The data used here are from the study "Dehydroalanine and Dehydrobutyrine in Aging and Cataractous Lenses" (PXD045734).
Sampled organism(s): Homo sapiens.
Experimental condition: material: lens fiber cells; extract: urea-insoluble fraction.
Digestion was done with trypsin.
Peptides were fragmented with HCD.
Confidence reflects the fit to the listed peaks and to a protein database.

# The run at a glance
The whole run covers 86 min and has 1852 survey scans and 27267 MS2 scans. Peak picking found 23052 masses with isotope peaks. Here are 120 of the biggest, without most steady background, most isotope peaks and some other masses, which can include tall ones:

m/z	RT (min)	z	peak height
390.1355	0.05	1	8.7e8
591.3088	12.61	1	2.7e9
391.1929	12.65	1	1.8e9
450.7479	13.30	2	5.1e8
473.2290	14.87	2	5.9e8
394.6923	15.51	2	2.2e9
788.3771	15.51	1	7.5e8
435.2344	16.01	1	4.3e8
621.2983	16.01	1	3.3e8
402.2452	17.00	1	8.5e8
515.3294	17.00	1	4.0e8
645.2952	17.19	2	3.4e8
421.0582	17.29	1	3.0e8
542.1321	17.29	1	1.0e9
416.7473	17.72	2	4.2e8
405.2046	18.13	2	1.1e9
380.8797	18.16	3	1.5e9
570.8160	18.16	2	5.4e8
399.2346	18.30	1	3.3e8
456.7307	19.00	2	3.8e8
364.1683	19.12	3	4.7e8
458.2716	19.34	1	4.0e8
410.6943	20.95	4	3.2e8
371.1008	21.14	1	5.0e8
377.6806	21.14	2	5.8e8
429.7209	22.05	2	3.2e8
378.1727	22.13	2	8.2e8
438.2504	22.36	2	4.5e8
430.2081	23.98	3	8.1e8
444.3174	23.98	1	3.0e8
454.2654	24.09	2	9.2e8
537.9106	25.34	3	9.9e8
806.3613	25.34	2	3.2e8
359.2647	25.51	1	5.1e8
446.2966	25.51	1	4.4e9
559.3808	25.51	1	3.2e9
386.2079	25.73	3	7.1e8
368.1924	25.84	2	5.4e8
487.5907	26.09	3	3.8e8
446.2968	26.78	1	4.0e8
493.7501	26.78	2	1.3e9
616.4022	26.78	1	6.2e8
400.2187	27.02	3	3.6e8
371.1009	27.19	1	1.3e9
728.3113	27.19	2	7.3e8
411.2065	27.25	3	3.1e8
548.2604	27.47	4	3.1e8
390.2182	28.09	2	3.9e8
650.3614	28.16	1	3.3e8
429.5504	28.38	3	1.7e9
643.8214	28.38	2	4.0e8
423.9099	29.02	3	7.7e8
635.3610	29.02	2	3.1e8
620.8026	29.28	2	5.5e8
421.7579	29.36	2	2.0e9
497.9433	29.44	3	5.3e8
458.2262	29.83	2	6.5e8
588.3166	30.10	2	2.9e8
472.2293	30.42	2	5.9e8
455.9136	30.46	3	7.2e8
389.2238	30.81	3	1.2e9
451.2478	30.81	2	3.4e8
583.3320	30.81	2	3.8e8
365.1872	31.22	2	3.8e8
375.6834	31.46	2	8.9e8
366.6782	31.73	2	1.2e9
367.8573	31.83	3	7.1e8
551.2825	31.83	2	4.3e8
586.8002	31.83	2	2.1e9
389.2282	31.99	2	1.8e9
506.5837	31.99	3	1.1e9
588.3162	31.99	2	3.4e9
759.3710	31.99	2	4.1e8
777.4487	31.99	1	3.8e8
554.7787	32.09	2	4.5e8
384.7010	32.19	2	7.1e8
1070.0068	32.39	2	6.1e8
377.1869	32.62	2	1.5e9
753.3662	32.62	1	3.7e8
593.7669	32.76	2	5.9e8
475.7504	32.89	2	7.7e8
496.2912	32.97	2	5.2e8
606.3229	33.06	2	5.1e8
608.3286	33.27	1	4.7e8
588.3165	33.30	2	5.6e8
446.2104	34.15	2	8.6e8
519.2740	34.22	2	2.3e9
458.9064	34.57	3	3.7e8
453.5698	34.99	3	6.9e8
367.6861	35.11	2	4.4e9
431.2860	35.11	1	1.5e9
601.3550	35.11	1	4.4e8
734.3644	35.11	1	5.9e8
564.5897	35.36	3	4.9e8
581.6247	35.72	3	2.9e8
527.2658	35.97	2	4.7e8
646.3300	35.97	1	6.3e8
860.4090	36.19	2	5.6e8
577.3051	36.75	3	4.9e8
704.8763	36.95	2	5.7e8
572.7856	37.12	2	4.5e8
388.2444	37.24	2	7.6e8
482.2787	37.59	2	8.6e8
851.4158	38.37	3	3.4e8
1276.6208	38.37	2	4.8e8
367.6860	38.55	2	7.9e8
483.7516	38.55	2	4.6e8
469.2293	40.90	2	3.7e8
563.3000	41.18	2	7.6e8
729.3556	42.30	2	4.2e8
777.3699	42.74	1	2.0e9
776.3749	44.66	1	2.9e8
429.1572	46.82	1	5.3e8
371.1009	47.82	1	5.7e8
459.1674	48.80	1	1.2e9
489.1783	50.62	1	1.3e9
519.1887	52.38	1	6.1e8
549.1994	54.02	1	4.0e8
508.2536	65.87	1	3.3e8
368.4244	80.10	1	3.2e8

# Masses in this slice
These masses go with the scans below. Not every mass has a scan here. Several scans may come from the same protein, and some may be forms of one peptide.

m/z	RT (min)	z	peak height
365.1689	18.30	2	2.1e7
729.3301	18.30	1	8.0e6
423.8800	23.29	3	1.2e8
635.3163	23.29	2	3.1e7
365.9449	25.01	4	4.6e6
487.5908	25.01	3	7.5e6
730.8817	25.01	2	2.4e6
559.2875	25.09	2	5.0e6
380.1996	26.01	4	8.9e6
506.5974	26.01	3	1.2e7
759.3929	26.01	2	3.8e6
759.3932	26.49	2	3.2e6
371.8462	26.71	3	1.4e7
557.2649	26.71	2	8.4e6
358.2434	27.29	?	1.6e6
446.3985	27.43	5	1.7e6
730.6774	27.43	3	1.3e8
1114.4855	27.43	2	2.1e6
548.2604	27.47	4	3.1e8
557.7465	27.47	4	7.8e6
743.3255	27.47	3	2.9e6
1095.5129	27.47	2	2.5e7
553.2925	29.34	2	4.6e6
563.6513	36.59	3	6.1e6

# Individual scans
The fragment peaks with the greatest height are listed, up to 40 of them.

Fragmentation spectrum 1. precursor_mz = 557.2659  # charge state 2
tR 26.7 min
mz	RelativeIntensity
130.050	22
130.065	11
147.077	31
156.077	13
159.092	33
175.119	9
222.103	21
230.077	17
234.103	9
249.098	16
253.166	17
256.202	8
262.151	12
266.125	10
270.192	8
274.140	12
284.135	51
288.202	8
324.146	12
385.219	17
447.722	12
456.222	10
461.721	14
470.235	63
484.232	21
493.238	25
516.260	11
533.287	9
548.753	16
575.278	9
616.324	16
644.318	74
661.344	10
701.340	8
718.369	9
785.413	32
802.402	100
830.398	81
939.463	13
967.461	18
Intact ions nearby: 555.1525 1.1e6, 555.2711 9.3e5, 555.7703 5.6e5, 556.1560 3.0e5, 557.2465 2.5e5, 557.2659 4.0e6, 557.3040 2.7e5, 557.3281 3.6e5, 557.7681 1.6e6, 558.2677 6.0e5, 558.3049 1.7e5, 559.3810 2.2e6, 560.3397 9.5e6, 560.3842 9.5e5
Candidate sequences:
  IRDMQWHQ - 99%
Source protein: Beta-crystallin B2 (CRYBB2, P43320)
Fragment assignments: 130.050 y1-17 | 147.077 y1 | 159.092 imm(W) | 253.166 b2-17 | 266.125 y2-18 | 270.192 b2 | 284.135 y2 | 324.146 int WH | 385.219 b3 | 484.232 b7^2 | 516.260 b4 | 548.753 precursor-17^2 | 616.324 a5 | 644.318 b5 | 802.402 a6 | 830.398 b6 | 939.463 a7 | 967.461 b7

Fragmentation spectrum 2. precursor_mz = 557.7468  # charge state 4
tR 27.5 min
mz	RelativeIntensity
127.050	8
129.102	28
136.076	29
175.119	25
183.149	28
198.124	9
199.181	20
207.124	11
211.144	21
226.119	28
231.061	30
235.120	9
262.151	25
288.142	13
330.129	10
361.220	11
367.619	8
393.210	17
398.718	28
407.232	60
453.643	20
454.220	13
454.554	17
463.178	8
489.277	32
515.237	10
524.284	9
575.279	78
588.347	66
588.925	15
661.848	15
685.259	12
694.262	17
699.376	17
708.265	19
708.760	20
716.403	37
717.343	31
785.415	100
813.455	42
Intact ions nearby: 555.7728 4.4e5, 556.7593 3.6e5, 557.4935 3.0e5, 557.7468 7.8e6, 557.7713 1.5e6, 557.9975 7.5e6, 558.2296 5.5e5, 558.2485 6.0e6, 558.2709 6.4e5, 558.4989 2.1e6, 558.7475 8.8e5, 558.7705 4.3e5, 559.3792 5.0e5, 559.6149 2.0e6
Candidate sequences:
  GDYKDSSDFGAPHPQVQSVR + a calcium ion in place of two protons (+37.947 Da) (site open) - 40%
  none of these - 60%
Source protein: Beta-crystallin B2 (CRYBB2, P43320), if the peptide is right
Fragment assignments: 136.076 imm(Y) | 175.119 y1 | 198.124 int PQ-28 | 207.124 int PH-28 | 226.119 int PQ | 235.120 int PH | 361.220 y3 | 398.718 y7-17^2 | 407.232 y7^2 | 453.643 b8^2 | 489.277 y4 | 524.284 y9^2 | 588.347 y5 | 661.848 y12^2 | 699.376 y6-17 | 708.265 b13^2 | 716.403 y6 | 813.455 y7

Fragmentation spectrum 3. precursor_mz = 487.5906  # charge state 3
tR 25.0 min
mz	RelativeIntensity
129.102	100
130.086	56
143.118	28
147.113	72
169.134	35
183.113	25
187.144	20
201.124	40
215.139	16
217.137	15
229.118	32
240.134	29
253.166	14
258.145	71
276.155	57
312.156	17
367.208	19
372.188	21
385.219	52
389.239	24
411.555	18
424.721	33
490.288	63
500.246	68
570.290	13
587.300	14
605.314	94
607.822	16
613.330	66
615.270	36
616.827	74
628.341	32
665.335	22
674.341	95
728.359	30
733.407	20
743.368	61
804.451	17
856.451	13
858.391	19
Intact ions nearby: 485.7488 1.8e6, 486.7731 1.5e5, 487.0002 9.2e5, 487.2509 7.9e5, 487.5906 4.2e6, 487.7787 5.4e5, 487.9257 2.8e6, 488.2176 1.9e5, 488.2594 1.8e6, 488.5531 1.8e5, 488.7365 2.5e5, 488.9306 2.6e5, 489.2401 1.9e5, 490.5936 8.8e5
Candidate sequences:
  LDLRDDKDTIEK - 99%
Source protein: Ras-related C3 botulinum toxin substrate 1 (RAC1, P63000) (or a close relative)
Fragment assignments: 129.102 y1-18 | 130.086 y1-17 | 147.113 y1 | 187.144 int TI-28 | 201.124 a2 | 215.139 int TI | 229.118 b2 | 258.145 y2-18 | 276.155 y2 | 367.208 y6^2 | 385.219 int DLR | 389.239 y3 | 411.555 y10^3 | 424.721 y7^2 | 490.288 y4 | 500.246 int DLRD | 587.300 y5-18 | 605.314 y5 | 607.822 y10-18^2 | 613.330 b5 | 616.827 y10^2 | 665.335 y11-18^2 | 674.341 y11^2 | 728.359 b6 | 733.407 y6 | 856.451 b7

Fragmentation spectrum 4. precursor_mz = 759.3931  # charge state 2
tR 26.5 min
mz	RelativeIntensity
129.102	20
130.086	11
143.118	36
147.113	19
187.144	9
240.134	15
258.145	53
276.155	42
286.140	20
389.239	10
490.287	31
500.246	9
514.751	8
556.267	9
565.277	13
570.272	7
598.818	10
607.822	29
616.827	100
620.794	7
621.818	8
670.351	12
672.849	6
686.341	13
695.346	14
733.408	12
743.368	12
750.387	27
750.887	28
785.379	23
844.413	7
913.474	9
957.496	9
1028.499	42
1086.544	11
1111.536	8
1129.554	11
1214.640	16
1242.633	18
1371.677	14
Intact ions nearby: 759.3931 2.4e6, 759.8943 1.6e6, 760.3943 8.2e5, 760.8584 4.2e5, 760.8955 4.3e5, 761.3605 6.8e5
Against scan 3, this peptide measures about 57.02 Da heavier. The peaks in common include scan 3's y1, y2, y3, y4, y6 and y10^2. Shifted by that mass: that scan's b2 to 286.140, b5 to 670.351, b6 to 785.379, b7 to 913.474.
Candidate sequences:
  [Carbamidomethyl]-LDLRDDKDTIEK - 70%
  none of these - 30%
Source protein: Ras-related C3 botulinum toxin substrate 1 (RAC1, P63000) (or a close relative), if the peptide is right
Fragment assignments: 129.102 y1-18 | 130.086 y1-17 | 143.118 a1 | 147.113 y1 | 258.145 a2 | 276.155 y2 | 286.140 b2 | 389.239 y3 | 490.287 y4 | 500.246 int DLRD | 514.751 b8^2 | 556.267 b9-18^2 | 565.277 b9^2 | 607.822 y10-18^2 | 616.827 y10^2 | 621.818 b10^2 | 670.351 b5 | 686.341 b11^2 | 733.408 y6 | 750.387 precursor-18^2 | 750.887 precursor-17^2 | 785.379 b6 | 913.474 b7 | 1028.499 b8 | 1111.536 b9-18 | 1129.554 b9 | 1214.640 y10-18 | 1242.633 b10 | 1371.677 b11

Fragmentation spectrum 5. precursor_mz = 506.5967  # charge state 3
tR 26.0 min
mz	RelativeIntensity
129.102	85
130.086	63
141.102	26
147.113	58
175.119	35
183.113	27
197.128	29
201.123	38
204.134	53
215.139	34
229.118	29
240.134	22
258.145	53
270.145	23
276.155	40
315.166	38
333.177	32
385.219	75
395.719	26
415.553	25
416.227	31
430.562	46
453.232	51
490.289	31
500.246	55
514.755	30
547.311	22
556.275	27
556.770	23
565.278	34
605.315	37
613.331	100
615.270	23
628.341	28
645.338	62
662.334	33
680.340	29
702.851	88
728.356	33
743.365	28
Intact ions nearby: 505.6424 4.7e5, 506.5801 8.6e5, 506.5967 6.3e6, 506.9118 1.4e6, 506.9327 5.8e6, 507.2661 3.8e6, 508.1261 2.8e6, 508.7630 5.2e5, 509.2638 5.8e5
Against scan 3, this peptide measures about 57.02 Da heavier. The peaks in common include that scan's b2, b5, b6, y1, y2, y4 and y5. Moved by the same mass, divided by the ion's charge: scan 3's y6^2 to 395.719, y7^2 to 453.232, y10^2 to 645.338, y10^3 to 430.562, y11^2 to 702.851.
Candidate sequences:
  LDLRDDK[Carbamidomethyl]DTIEK - 50%
  LDLRDDKD[Carbamidomethyl]TIEK - 20%
  none of these - 30%
Too few site-determining ions to place the modification firmly.
Source protein: Ras-related C3 botulinum toxin substrate 1 (RAC1, P63000) (or a close relative), if the peptide is right
Fragment assignments, assuming the first: 129.102 y1-18 | 130.086 y1-17 | 147.113 y1 | 197.128 int TI-18 | 201.123 a2 | 215.139 int TI | 229.118 b2 | 258.145 y2-18 | 276.155 y2 | 385.219 int DLR | 395.719 y6^2 | 430.562 y10^3 | 453.232 y7^2 | 490.289 y4 | 500.246 int DLRD | 514.755 b8^2 | 556.275 b9-18^2 | 556.770 b9-17^2 | 565.278 b9^2 | 605.315 y5 | 613.331 b5 | 645.338 y10^2 | 702.851 y11^2 | 728.356 b6

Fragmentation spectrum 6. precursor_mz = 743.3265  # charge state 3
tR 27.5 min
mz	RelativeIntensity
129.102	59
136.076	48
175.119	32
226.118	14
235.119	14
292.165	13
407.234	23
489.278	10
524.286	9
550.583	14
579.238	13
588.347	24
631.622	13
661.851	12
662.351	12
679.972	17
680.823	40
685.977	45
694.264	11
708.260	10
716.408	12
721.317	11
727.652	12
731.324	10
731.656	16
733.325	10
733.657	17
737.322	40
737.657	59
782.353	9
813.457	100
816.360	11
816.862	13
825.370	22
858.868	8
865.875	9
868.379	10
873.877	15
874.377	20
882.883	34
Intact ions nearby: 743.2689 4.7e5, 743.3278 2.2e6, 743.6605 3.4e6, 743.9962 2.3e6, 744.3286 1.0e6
Candidate sequences:
  GDYKDSSDFGAPHPQVQSVR + a calcium ion in place of two protons (+37.947 Da) (site open) - 40%
  none of these - 60%
Source protein: Beta-crystallin B2 (CRYBB2, P43320), if the peptide is right
Fragment assignments: 136.076 imm(Y) | 175.119 y1 | 226.118 int PQ | 235.119 int PH | 292.165 int YK | 407.234 y7^2 | 489.278 y4 | 524.286 y9^2 | 579.238 b5 | 588.347 y5 | 631.622 y17^3 | 661.851 y12^2 | 662.351 y12^2 isotope | 685.977 y18^3 | 708.260 b13^2 | 716.408 y6 | 737.322 precursor-18^3 | 737.657 precursor-17^3 | 813.457 y7 | 816.360 y15-18^2 | 816.862 y15-17^2 | 825.370 y15^2 | 873.877 y16-18^2 | 874.377 y16-17^2 | 882.883 y16^2

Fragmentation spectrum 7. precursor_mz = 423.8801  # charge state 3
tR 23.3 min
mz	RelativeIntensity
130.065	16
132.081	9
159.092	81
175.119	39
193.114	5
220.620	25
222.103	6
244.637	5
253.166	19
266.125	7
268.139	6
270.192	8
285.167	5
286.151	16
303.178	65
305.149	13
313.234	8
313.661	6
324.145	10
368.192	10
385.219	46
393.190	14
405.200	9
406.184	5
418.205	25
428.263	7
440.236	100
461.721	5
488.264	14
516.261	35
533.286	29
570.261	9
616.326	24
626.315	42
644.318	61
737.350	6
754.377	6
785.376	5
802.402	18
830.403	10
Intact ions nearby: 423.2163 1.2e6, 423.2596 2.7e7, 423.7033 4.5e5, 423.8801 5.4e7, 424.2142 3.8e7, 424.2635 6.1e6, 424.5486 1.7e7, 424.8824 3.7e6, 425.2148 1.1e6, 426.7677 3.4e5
Against scan 1, the neutral mass is about 156.10 Da heavier. Shared peaks include scan 1's b2, b3, b4, b5 and b6. Shifted by that mass: that scan's y1 to 303.178 (y2 here), y2 to 440.236 (y3 here).
Candidate sequences:
  IRDMQWHQR - 99%
Source protein: Beta-crystallin B2 (CRYBB2, P43320)
Fragment assignments: 159.092 imm(W) | 175.119 y1 | 193.114 b3^2 | 220.620 y3^2 | 253.166 b2-17 | 266.125 int HQ | 270.192 b2 | 285.167 y2-18 | 286.151 y2-17 | 303.178 y2 | 305.149 y4-17^2 | 313.661 y4^2 | 324.145 int WH | 368.192 b3-17 | 385.219 b3 | 418.205 precursor-17^3 | 440.236 y3 | 488.264 a4 | 516.261 b4 | 570.261 y8-17^2 | 616.326 a5 | 626.315 y4 | 644.318 b5 | 737.350 y5-17 | 754.377 y5 | 802.402 a6 | 830.403 b6

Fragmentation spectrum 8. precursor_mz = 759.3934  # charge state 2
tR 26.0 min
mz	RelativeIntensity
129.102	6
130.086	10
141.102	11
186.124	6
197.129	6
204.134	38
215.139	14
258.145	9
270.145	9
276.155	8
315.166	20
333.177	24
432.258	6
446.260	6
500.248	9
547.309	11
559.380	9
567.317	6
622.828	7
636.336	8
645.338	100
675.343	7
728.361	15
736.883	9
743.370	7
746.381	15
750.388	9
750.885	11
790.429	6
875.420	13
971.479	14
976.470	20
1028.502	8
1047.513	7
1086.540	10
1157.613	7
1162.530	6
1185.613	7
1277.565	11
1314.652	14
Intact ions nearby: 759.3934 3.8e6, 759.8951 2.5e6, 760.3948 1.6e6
Candidate sequences: none found

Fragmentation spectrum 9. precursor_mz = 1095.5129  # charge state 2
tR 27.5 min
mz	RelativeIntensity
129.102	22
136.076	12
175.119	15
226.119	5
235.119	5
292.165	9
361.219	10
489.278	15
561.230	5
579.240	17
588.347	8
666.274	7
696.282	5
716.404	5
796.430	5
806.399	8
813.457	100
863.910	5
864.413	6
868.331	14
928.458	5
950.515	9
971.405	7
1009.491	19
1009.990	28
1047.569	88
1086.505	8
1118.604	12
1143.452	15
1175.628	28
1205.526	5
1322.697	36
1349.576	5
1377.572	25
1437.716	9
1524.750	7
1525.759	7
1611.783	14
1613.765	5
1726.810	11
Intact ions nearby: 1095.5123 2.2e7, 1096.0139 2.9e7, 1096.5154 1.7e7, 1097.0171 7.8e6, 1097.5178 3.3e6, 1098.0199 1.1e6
Candidate sequences:
  GDYKDSSDFGAPHPQVQSVR - 99%
Source protein: Beta-crystallin B2 (CRYBB2, P43320)
Fragment assignments: 136.076 imm(Y) | 175.119 y1 | 226.119 int PQ | 235.119 int PH | 292.165 int YK | 361.219 y3 | 489.278 y4 | 561.230 b5-18 | 579.240 b5 | 588.347 y5 | 666.274 b6 | 716.404 y6 | 796.430 y7-17 | 806.399 y15^2 | 813.457 y7 | 863.910 y16^2 | 864.413 y16^2 isotope | 868.331 b8 | 950.515 y8 | 1009.491 y18^2 | 1009.990 y18^2 isotope | 1047.569 y9 | 1086.505 precursor-18^2 | 1118.604 y10 | 1143.452 b11 | 1175.628 y11 | 1322.697 y12 | 1349.576 a13 | 1377.572 b13 | 1437.716 y13 | 1524.750 y14 | 1525.759 y14 isotope | 1611.783 y15 | 1726.810 y16

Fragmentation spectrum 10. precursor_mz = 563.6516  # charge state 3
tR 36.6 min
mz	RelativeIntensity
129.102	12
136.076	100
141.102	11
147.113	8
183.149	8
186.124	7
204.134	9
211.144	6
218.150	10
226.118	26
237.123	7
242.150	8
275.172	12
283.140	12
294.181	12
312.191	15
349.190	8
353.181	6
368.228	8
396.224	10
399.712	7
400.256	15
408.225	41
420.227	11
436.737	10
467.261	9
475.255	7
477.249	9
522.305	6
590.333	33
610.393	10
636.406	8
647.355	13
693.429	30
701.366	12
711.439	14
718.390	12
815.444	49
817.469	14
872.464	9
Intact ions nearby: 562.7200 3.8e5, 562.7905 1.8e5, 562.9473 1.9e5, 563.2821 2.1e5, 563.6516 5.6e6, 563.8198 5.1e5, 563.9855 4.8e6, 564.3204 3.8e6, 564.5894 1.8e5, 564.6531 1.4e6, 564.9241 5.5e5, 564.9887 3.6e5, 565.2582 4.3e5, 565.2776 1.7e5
Candidate sequences:
  [Carbamidomethyl]-KLTPITYPQGLAMAK - 70%
  K[Carbamidomethyl]LTPITYPQGLAMAK - 20%
Too few site-determining ions to place the modification firmly.
Source protein: Ras-related C3 botulinum toxin substrate 1 (RAC1, P63000)
Fragment assignments, assuming the first: 129.102 y1-18 | 136.076 imm(Y) | 141.102 b2-18^2 | 147.113 y1 | 183.149 int PI-28 | 186.124 b1 | 211.144 int PI | 218.150 y2 | 226.118 int PQ | 242.150 int GLA | 283.140 int PQG | 294.181 int LTP-18 | 312.191 int LTP | 349.190 y3 | 396.224 int PQGL | 399.712 y8-17^2 | 400.256 b3 | 408.225 y8^2 | 420.227 y4 | 467.261 int PQGLA | 475.255 int PITY | 590.333 y6 | 610.393 b5 | 693.429 b6-18 | 701.366 y7-17 | 711.439 b6 | 718.390 y7 | 815.444 y8

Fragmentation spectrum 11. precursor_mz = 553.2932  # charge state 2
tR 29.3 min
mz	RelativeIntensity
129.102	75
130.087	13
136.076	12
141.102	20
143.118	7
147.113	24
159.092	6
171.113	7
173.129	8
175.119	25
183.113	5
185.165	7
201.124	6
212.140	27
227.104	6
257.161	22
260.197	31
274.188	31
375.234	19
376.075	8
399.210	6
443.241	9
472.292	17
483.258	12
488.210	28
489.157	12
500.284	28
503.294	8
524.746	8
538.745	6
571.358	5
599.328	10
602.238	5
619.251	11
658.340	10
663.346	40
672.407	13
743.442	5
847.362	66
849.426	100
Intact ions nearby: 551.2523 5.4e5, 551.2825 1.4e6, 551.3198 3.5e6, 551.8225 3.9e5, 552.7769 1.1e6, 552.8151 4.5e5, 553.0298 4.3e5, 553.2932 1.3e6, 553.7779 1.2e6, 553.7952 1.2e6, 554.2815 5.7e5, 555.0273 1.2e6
Candidate sequences:
  [Carbamidomethyl]-AKWYPEVR - 65%
  AK[Carbamidomethyl]WYPEVR - 10%
  none of these - 25%
Too few site-determining ions to place the modification firmly.
Source protein: Ras-related C3 botulinum toxin substrate 1 (RAC1, P63000) (or a close relative), if the peptide is right
Fragment assignments, assuming the first: 136.076 imm(Y) | 159.092 imm(W) | 175.119 y1 | 257.161 b2 | 274.188 y2 | 443.241 b3 | 483.258 y4-17 | 500.284 y4 | 663.346 y5 | 849.426 y6

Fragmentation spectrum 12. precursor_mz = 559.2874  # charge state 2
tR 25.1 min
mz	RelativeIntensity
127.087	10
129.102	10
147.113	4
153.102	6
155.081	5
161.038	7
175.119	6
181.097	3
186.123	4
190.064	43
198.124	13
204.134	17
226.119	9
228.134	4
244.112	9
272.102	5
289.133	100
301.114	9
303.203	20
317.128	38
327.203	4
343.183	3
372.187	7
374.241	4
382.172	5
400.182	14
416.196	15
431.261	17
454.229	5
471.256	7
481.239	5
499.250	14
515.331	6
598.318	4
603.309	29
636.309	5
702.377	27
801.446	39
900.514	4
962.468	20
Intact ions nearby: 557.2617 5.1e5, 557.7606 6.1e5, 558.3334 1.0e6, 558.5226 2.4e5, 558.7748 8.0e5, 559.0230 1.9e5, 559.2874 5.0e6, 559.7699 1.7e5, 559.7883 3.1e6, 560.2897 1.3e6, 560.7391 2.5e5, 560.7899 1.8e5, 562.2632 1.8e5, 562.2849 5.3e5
Candidate sequences:
  [Carbamidomethyl]-C[Carbamidomethyl]VVVGDGAVGK - 75%
  none of these - 25%
Source protein: Ras-related C3 botulinum toxin substrate 1 (RAC1, P63000) (or a close relative), if the peptide is right
Fragment assignments: 129.102 y1-18 | 147.113 y1 | 186.123 y2-18 | 190.064 a1 | 204.134 y2 | 228.134 int GAV | 289.133 a2 | 301.114 int GDGA | 303.203 y3 | 317.128 b2 | 343.183 y8-17^2 | 374.241 y4 | 416.196 b3 | 431.261 y5 | 603.309 y7 | 702.377 y8 | 801.446 y9 | 900.514 y10

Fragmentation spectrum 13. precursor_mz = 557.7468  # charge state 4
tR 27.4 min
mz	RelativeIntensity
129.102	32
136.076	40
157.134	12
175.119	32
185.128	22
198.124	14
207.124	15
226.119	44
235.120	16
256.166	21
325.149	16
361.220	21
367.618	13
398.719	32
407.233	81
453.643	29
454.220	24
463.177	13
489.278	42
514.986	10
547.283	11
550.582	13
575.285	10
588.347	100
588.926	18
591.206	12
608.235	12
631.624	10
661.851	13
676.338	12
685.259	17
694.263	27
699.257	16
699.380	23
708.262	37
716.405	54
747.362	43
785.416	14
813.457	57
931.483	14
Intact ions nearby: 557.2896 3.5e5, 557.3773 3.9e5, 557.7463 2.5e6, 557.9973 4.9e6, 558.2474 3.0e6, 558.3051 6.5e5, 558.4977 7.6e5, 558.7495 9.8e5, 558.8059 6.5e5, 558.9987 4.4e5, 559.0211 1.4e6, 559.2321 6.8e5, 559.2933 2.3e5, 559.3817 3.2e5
Against scan 9, the neutral mass is about 37.95 Da heavier. Recurring here: that scan's y1, y3, y4, y5, y6 and y7.
Candidate sequences:
  GDYKDSSDFGAPHPQVQSVR with a calcium ion in place of two protons (+37.947 Da) (unlocalised) - 90%
Source protein: Beta-crystallin B2 (CRYBB2, P43320)
Fragment assignments: 136.076 imm(Y) | 175.119 y1 | 198.124 int PQ-28 | 207.124 int PH-28 | 226.119 int PQ | 235.120 int PH | 361.220 y3 | 398.719 y7-17^2 | 407.233 y7^2 | 453.643 b8^2 | 489.278 y4 | 550.582 y15^3 | 588.347 y5 | 588.926 y16^3 | 591.206 b11^2 | 631.624 y17^3 | 661.851 y12^2 | 699.257 b13-18^2 | 699.380 y6-17 | 708.262 b13^2 | 716.405 y6 | 813.457 y7

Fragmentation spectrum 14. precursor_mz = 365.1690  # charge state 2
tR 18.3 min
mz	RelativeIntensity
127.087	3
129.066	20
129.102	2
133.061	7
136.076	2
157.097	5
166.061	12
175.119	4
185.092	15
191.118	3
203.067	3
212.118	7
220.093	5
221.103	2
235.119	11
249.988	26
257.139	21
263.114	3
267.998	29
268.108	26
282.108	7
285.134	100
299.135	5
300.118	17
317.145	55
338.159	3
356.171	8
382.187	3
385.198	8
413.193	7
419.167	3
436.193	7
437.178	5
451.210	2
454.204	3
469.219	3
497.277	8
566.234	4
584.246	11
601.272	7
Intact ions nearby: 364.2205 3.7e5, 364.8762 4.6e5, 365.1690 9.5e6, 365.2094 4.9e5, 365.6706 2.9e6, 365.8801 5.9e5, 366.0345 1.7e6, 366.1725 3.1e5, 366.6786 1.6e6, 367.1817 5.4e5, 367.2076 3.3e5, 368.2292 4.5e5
Candidate sequences:
  GAFHPSN - 99%
Source protein: Beta-crystallin B2 (CRYBB2, P43320)
Fragment assignments: 129.066 b2 | 133.061 y1 | 203.067 y2-17 | 220.093 y2 | 299.135 y3-18 | 300.118 y3-17 | 317.145 y3 | 356.171 int AFH | 382.187 int FHP | 385.198 a4 | 413.193 b4 | 436.193 y4-18 | 437.178 y4-17 | 454.204 y4 | 469.219 int FHPS | 584.246 y5-17 | 601.272 y5

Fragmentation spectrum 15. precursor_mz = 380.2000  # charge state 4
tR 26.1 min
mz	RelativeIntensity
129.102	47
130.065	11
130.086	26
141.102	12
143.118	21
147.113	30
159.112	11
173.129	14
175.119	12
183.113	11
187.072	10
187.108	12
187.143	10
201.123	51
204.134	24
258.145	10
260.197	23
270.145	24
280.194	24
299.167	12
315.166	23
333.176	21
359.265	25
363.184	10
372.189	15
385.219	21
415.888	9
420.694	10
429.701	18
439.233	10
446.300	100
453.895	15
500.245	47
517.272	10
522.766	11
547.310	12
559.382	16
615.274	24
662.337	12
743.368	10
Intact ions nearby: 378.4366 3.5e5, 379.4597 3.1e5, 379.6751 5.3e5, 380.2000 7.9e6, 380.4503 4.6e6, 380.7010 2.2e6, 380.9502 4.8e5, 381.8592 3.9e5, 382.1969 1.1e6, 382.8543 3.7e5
Candidate sequences:
  LDLRDDKDTIE[Carbamidomethyl]K - 40%
  none of these - 60%
Source protein: Ras-related C3 botulinum toxin substrate 1 (RAC1, P63000) (or a close relative), if the peptide is right
Fragment assignments: 129.102 y1-18 | 130.086 y1-17 | 147.113 y1 | 201.123 a2 | 315.166 y2-18 | 333.176 y2 | 385.219 int DLR | 500.245 int DLRD | 547.310 y4 | 662.337 y5

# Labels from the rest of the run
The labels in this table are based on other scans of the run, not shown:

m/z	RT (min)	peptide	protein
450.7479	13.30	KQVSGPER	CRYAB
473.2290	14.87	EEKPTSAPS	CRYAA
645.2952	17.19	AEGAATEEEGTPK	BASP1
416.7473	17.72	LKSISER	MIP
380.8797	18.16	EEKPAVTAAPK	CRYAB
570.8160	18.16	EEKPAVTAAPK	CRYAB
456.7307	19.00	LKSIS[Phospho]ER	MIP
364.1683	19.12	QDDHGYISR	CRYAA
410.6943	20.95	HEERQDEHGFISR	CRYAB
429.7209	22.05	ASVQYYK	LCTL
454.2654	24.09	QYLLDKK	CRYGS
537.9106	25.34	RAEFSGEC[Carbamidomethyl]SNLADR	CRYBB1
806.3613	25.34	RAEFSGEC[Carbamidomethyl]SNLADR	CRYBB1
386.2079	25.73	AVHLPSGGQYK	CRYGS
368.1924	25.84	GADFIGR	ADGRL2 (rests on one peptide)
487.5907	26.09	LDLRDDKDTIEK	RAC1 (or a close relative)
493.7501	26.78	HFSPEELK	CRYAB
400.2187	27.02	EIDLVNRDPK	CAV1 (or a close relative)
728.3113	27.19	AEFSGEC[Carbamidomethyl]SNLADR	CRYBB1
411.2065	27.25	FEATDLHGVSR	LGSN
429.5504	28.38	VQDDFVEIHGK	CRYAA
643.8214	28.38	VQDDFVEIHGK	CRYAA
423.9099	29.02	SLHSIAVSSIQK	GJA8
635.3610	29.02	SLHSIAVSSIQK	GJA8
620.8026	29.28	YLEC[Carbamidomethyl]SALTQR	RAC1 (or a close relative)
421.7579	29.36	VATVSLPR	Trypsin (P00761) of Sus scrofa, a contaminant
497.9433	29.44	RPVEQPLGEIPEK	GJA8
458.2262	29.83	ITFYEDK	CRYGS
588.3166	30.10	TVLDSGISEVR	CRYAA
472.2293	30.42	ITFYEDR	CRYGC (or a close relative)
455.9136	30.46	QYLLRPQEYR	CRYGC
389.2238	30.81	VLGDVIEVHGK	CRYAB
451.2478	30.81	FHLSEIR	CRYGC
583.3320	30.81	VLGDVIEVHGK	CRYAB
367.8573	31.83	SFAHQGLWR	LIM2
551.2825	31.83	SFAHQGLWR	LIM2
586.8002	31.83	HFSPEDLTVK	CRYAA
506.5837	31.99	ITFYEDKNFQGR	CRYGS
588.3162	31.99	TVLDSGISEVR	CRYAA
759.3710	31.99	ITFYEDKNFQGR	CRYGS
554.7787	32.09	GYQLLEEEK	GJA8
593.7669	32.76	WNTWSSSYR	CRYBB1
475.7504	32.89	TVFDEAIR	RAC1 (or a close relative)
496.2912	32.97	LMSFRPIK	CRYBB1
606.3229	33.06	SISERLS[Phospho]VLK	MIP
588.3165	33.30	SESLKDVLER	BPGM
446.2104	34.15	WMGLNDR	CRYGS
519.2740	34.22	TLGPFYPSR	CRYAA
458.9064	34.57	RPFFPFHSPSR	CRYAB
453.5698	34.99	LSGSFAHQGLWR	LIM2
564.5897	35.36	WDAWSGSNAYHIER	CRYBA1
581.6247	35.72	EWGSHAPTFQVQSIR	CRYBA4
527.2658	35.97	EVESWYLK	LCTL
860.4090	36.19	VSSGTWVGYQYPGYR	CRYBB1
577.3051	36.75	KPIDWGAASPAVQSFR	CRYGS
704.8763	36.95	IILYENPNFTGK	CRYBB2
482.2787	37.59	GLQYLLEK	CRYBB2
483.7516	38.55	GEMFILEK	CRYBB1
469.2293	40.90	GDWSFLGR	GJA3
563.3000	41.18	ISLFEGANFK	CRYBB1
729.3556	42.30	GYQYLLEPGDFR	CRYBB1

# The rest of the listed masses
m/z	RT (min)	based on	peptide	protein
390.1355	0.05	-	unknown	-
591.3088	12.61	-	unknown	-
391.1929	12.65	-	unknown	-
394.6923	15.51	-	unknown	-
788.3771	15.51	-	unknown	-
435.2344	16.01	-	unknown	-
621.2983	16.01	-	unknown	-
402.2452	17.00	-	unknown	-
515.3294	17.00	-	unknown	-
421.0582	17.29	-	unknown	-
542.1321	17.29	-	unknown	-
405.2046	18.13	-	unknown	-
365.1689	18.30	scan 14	GAFHPSN	CRYBB2
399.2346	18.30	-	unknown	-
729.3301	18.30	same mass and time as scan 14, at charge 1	GAFHPSN	CRYBB2
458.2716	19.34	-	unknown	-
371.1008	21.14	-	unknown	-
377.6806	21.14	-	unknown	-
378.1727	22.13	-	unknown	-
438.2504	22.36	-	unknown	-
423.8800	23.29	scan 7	IRDMQWHQR	CRYBB2
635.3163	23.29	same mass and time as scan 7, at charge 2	IRDMQWHQR	CRYBB2
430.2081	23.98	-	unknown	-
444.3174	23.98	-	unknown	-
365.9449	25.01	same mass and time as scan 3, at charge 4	LDLRDDKDTIEK	RAC1 (or a close relative)
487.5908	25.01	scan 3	LDLRDDKDTIEK	RAC1 (or a close relative)
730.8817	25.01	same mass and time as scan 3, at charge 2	LDLRDDKDTIEK	RAC1 (or a close relative)
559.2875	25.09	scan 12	[Carbamidomethyl]-C[Carbamidomethyl]VVVGDGAVGK (uncertain)	RAC1 (or a close relative), if the peptide is right
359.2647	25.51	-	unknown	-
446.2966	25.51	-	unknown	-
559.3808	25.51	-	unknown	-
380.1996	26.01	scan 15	LDLRDDKDTIE[Carbamidomethyl]K (only a guess)	RAC1 (or a close relative), if the peptide is right
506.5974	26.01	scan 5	LDLRDDK[Carbamidomethyl]DTIEK (uncertain)	RAC1 (or a close relative), if the peptide is right
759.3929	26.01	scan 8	unknown	-
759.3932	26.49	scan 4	[Carbamidomethyl]-LDLRDDKDTIEK (uncertain)	RAC1 (or a close relative), if the peptide is right
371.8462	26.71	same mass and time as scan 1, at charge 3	IRDMQWHQ	CRYBB2
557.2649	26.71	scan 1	IRDMQWHQ	CRYBB2
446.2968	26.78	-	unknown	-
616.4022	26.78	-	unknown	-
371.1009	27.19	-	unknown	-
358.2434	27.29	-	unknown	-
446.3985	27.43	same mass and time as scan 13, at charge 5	GDYKDSSDFGAPHPQVQSVR with a calcium ion in place of two protons (+37.947 Da) (unlocalised)	CRYBB2
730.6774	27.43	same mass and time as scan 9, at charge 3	GDYKDSSDFGAPHPQVQSVR	CRYBB2
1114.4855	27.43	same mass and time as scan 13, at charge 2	GDYKDSSDFGAPHPQVQSVR, carrying a calcium ion in place of two protons (+37.947 Da) at an undetermined site	CRYBB2
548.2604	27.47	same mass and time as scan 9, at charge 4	GDYKDSSDFGAPHPQVQSVR	CRYBB2
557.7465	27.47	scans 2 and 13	GDYKDSSDFGAPHPQVQSVR with a calcium ion in place of two protons (+37.947 Da) (unlocalised)	CRYBB2
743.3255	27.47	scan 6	GDYKDSSDFGAPHPQVQSVR plus a calcium ion in place of two protons (+37.947 Da), site not determined (only a guess)	CRYBB2, if the peptide is right
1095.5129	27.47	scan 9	GDYKDSSDFGAPHPQVQSVR	CRYBB2
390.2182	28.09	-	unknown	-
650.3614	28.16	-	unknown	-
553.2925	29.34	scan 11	[Carbamidomethyl]-AKWYPEVR (uncertain)	RAC1 (or a close relative), if the peptide is right
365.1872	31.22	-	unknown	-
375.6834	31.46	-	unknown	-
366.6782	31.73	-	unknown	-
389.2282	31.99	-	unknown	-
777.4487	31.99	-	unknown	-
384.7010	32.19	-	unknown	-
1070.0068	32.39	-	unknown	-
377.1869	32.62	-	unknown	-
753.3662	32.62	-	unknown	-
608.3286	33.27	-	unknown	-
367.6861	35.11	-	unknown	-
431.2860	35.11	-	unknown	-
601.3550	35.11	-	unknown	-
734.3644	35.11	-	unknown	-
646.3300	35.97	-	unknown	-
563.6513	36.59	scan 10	[Carbamidomethyl]-KLTPITYPQGLAMAK (site uncertain)	RAC1
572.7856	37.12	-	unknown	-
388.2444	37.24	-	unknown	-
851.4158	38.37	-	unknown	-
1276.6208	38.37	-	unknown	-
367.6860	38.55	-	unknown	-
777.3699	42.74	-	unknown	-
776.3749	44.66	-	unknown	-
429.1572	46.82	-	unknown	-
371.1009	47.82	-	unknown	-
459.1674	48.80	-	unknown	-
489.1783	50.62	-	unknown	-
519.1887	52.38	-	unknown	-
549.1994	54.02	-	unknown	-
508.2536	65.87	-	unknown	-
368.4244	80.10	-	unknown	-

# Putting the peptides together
- Scans 1, 7, 9, 13 and 14: 4 peptides of Beta-crystallin B2 (CRYBB2, P43320). These scans cover residues 169-188 and 190-205 of its 205 residues. Scans 2 and 6 may belong here too.
- Scans 3 and 10: 2 peptides of Ras-related C3 botulinum toxin substrate 1 (RAC1, P63000). These scans cover residues 117-128 and 133-147 of its 192 residues. 1 of the peptides could also come from a close relative. Scans 4, 5, 11, 12 and 15 may belong here too.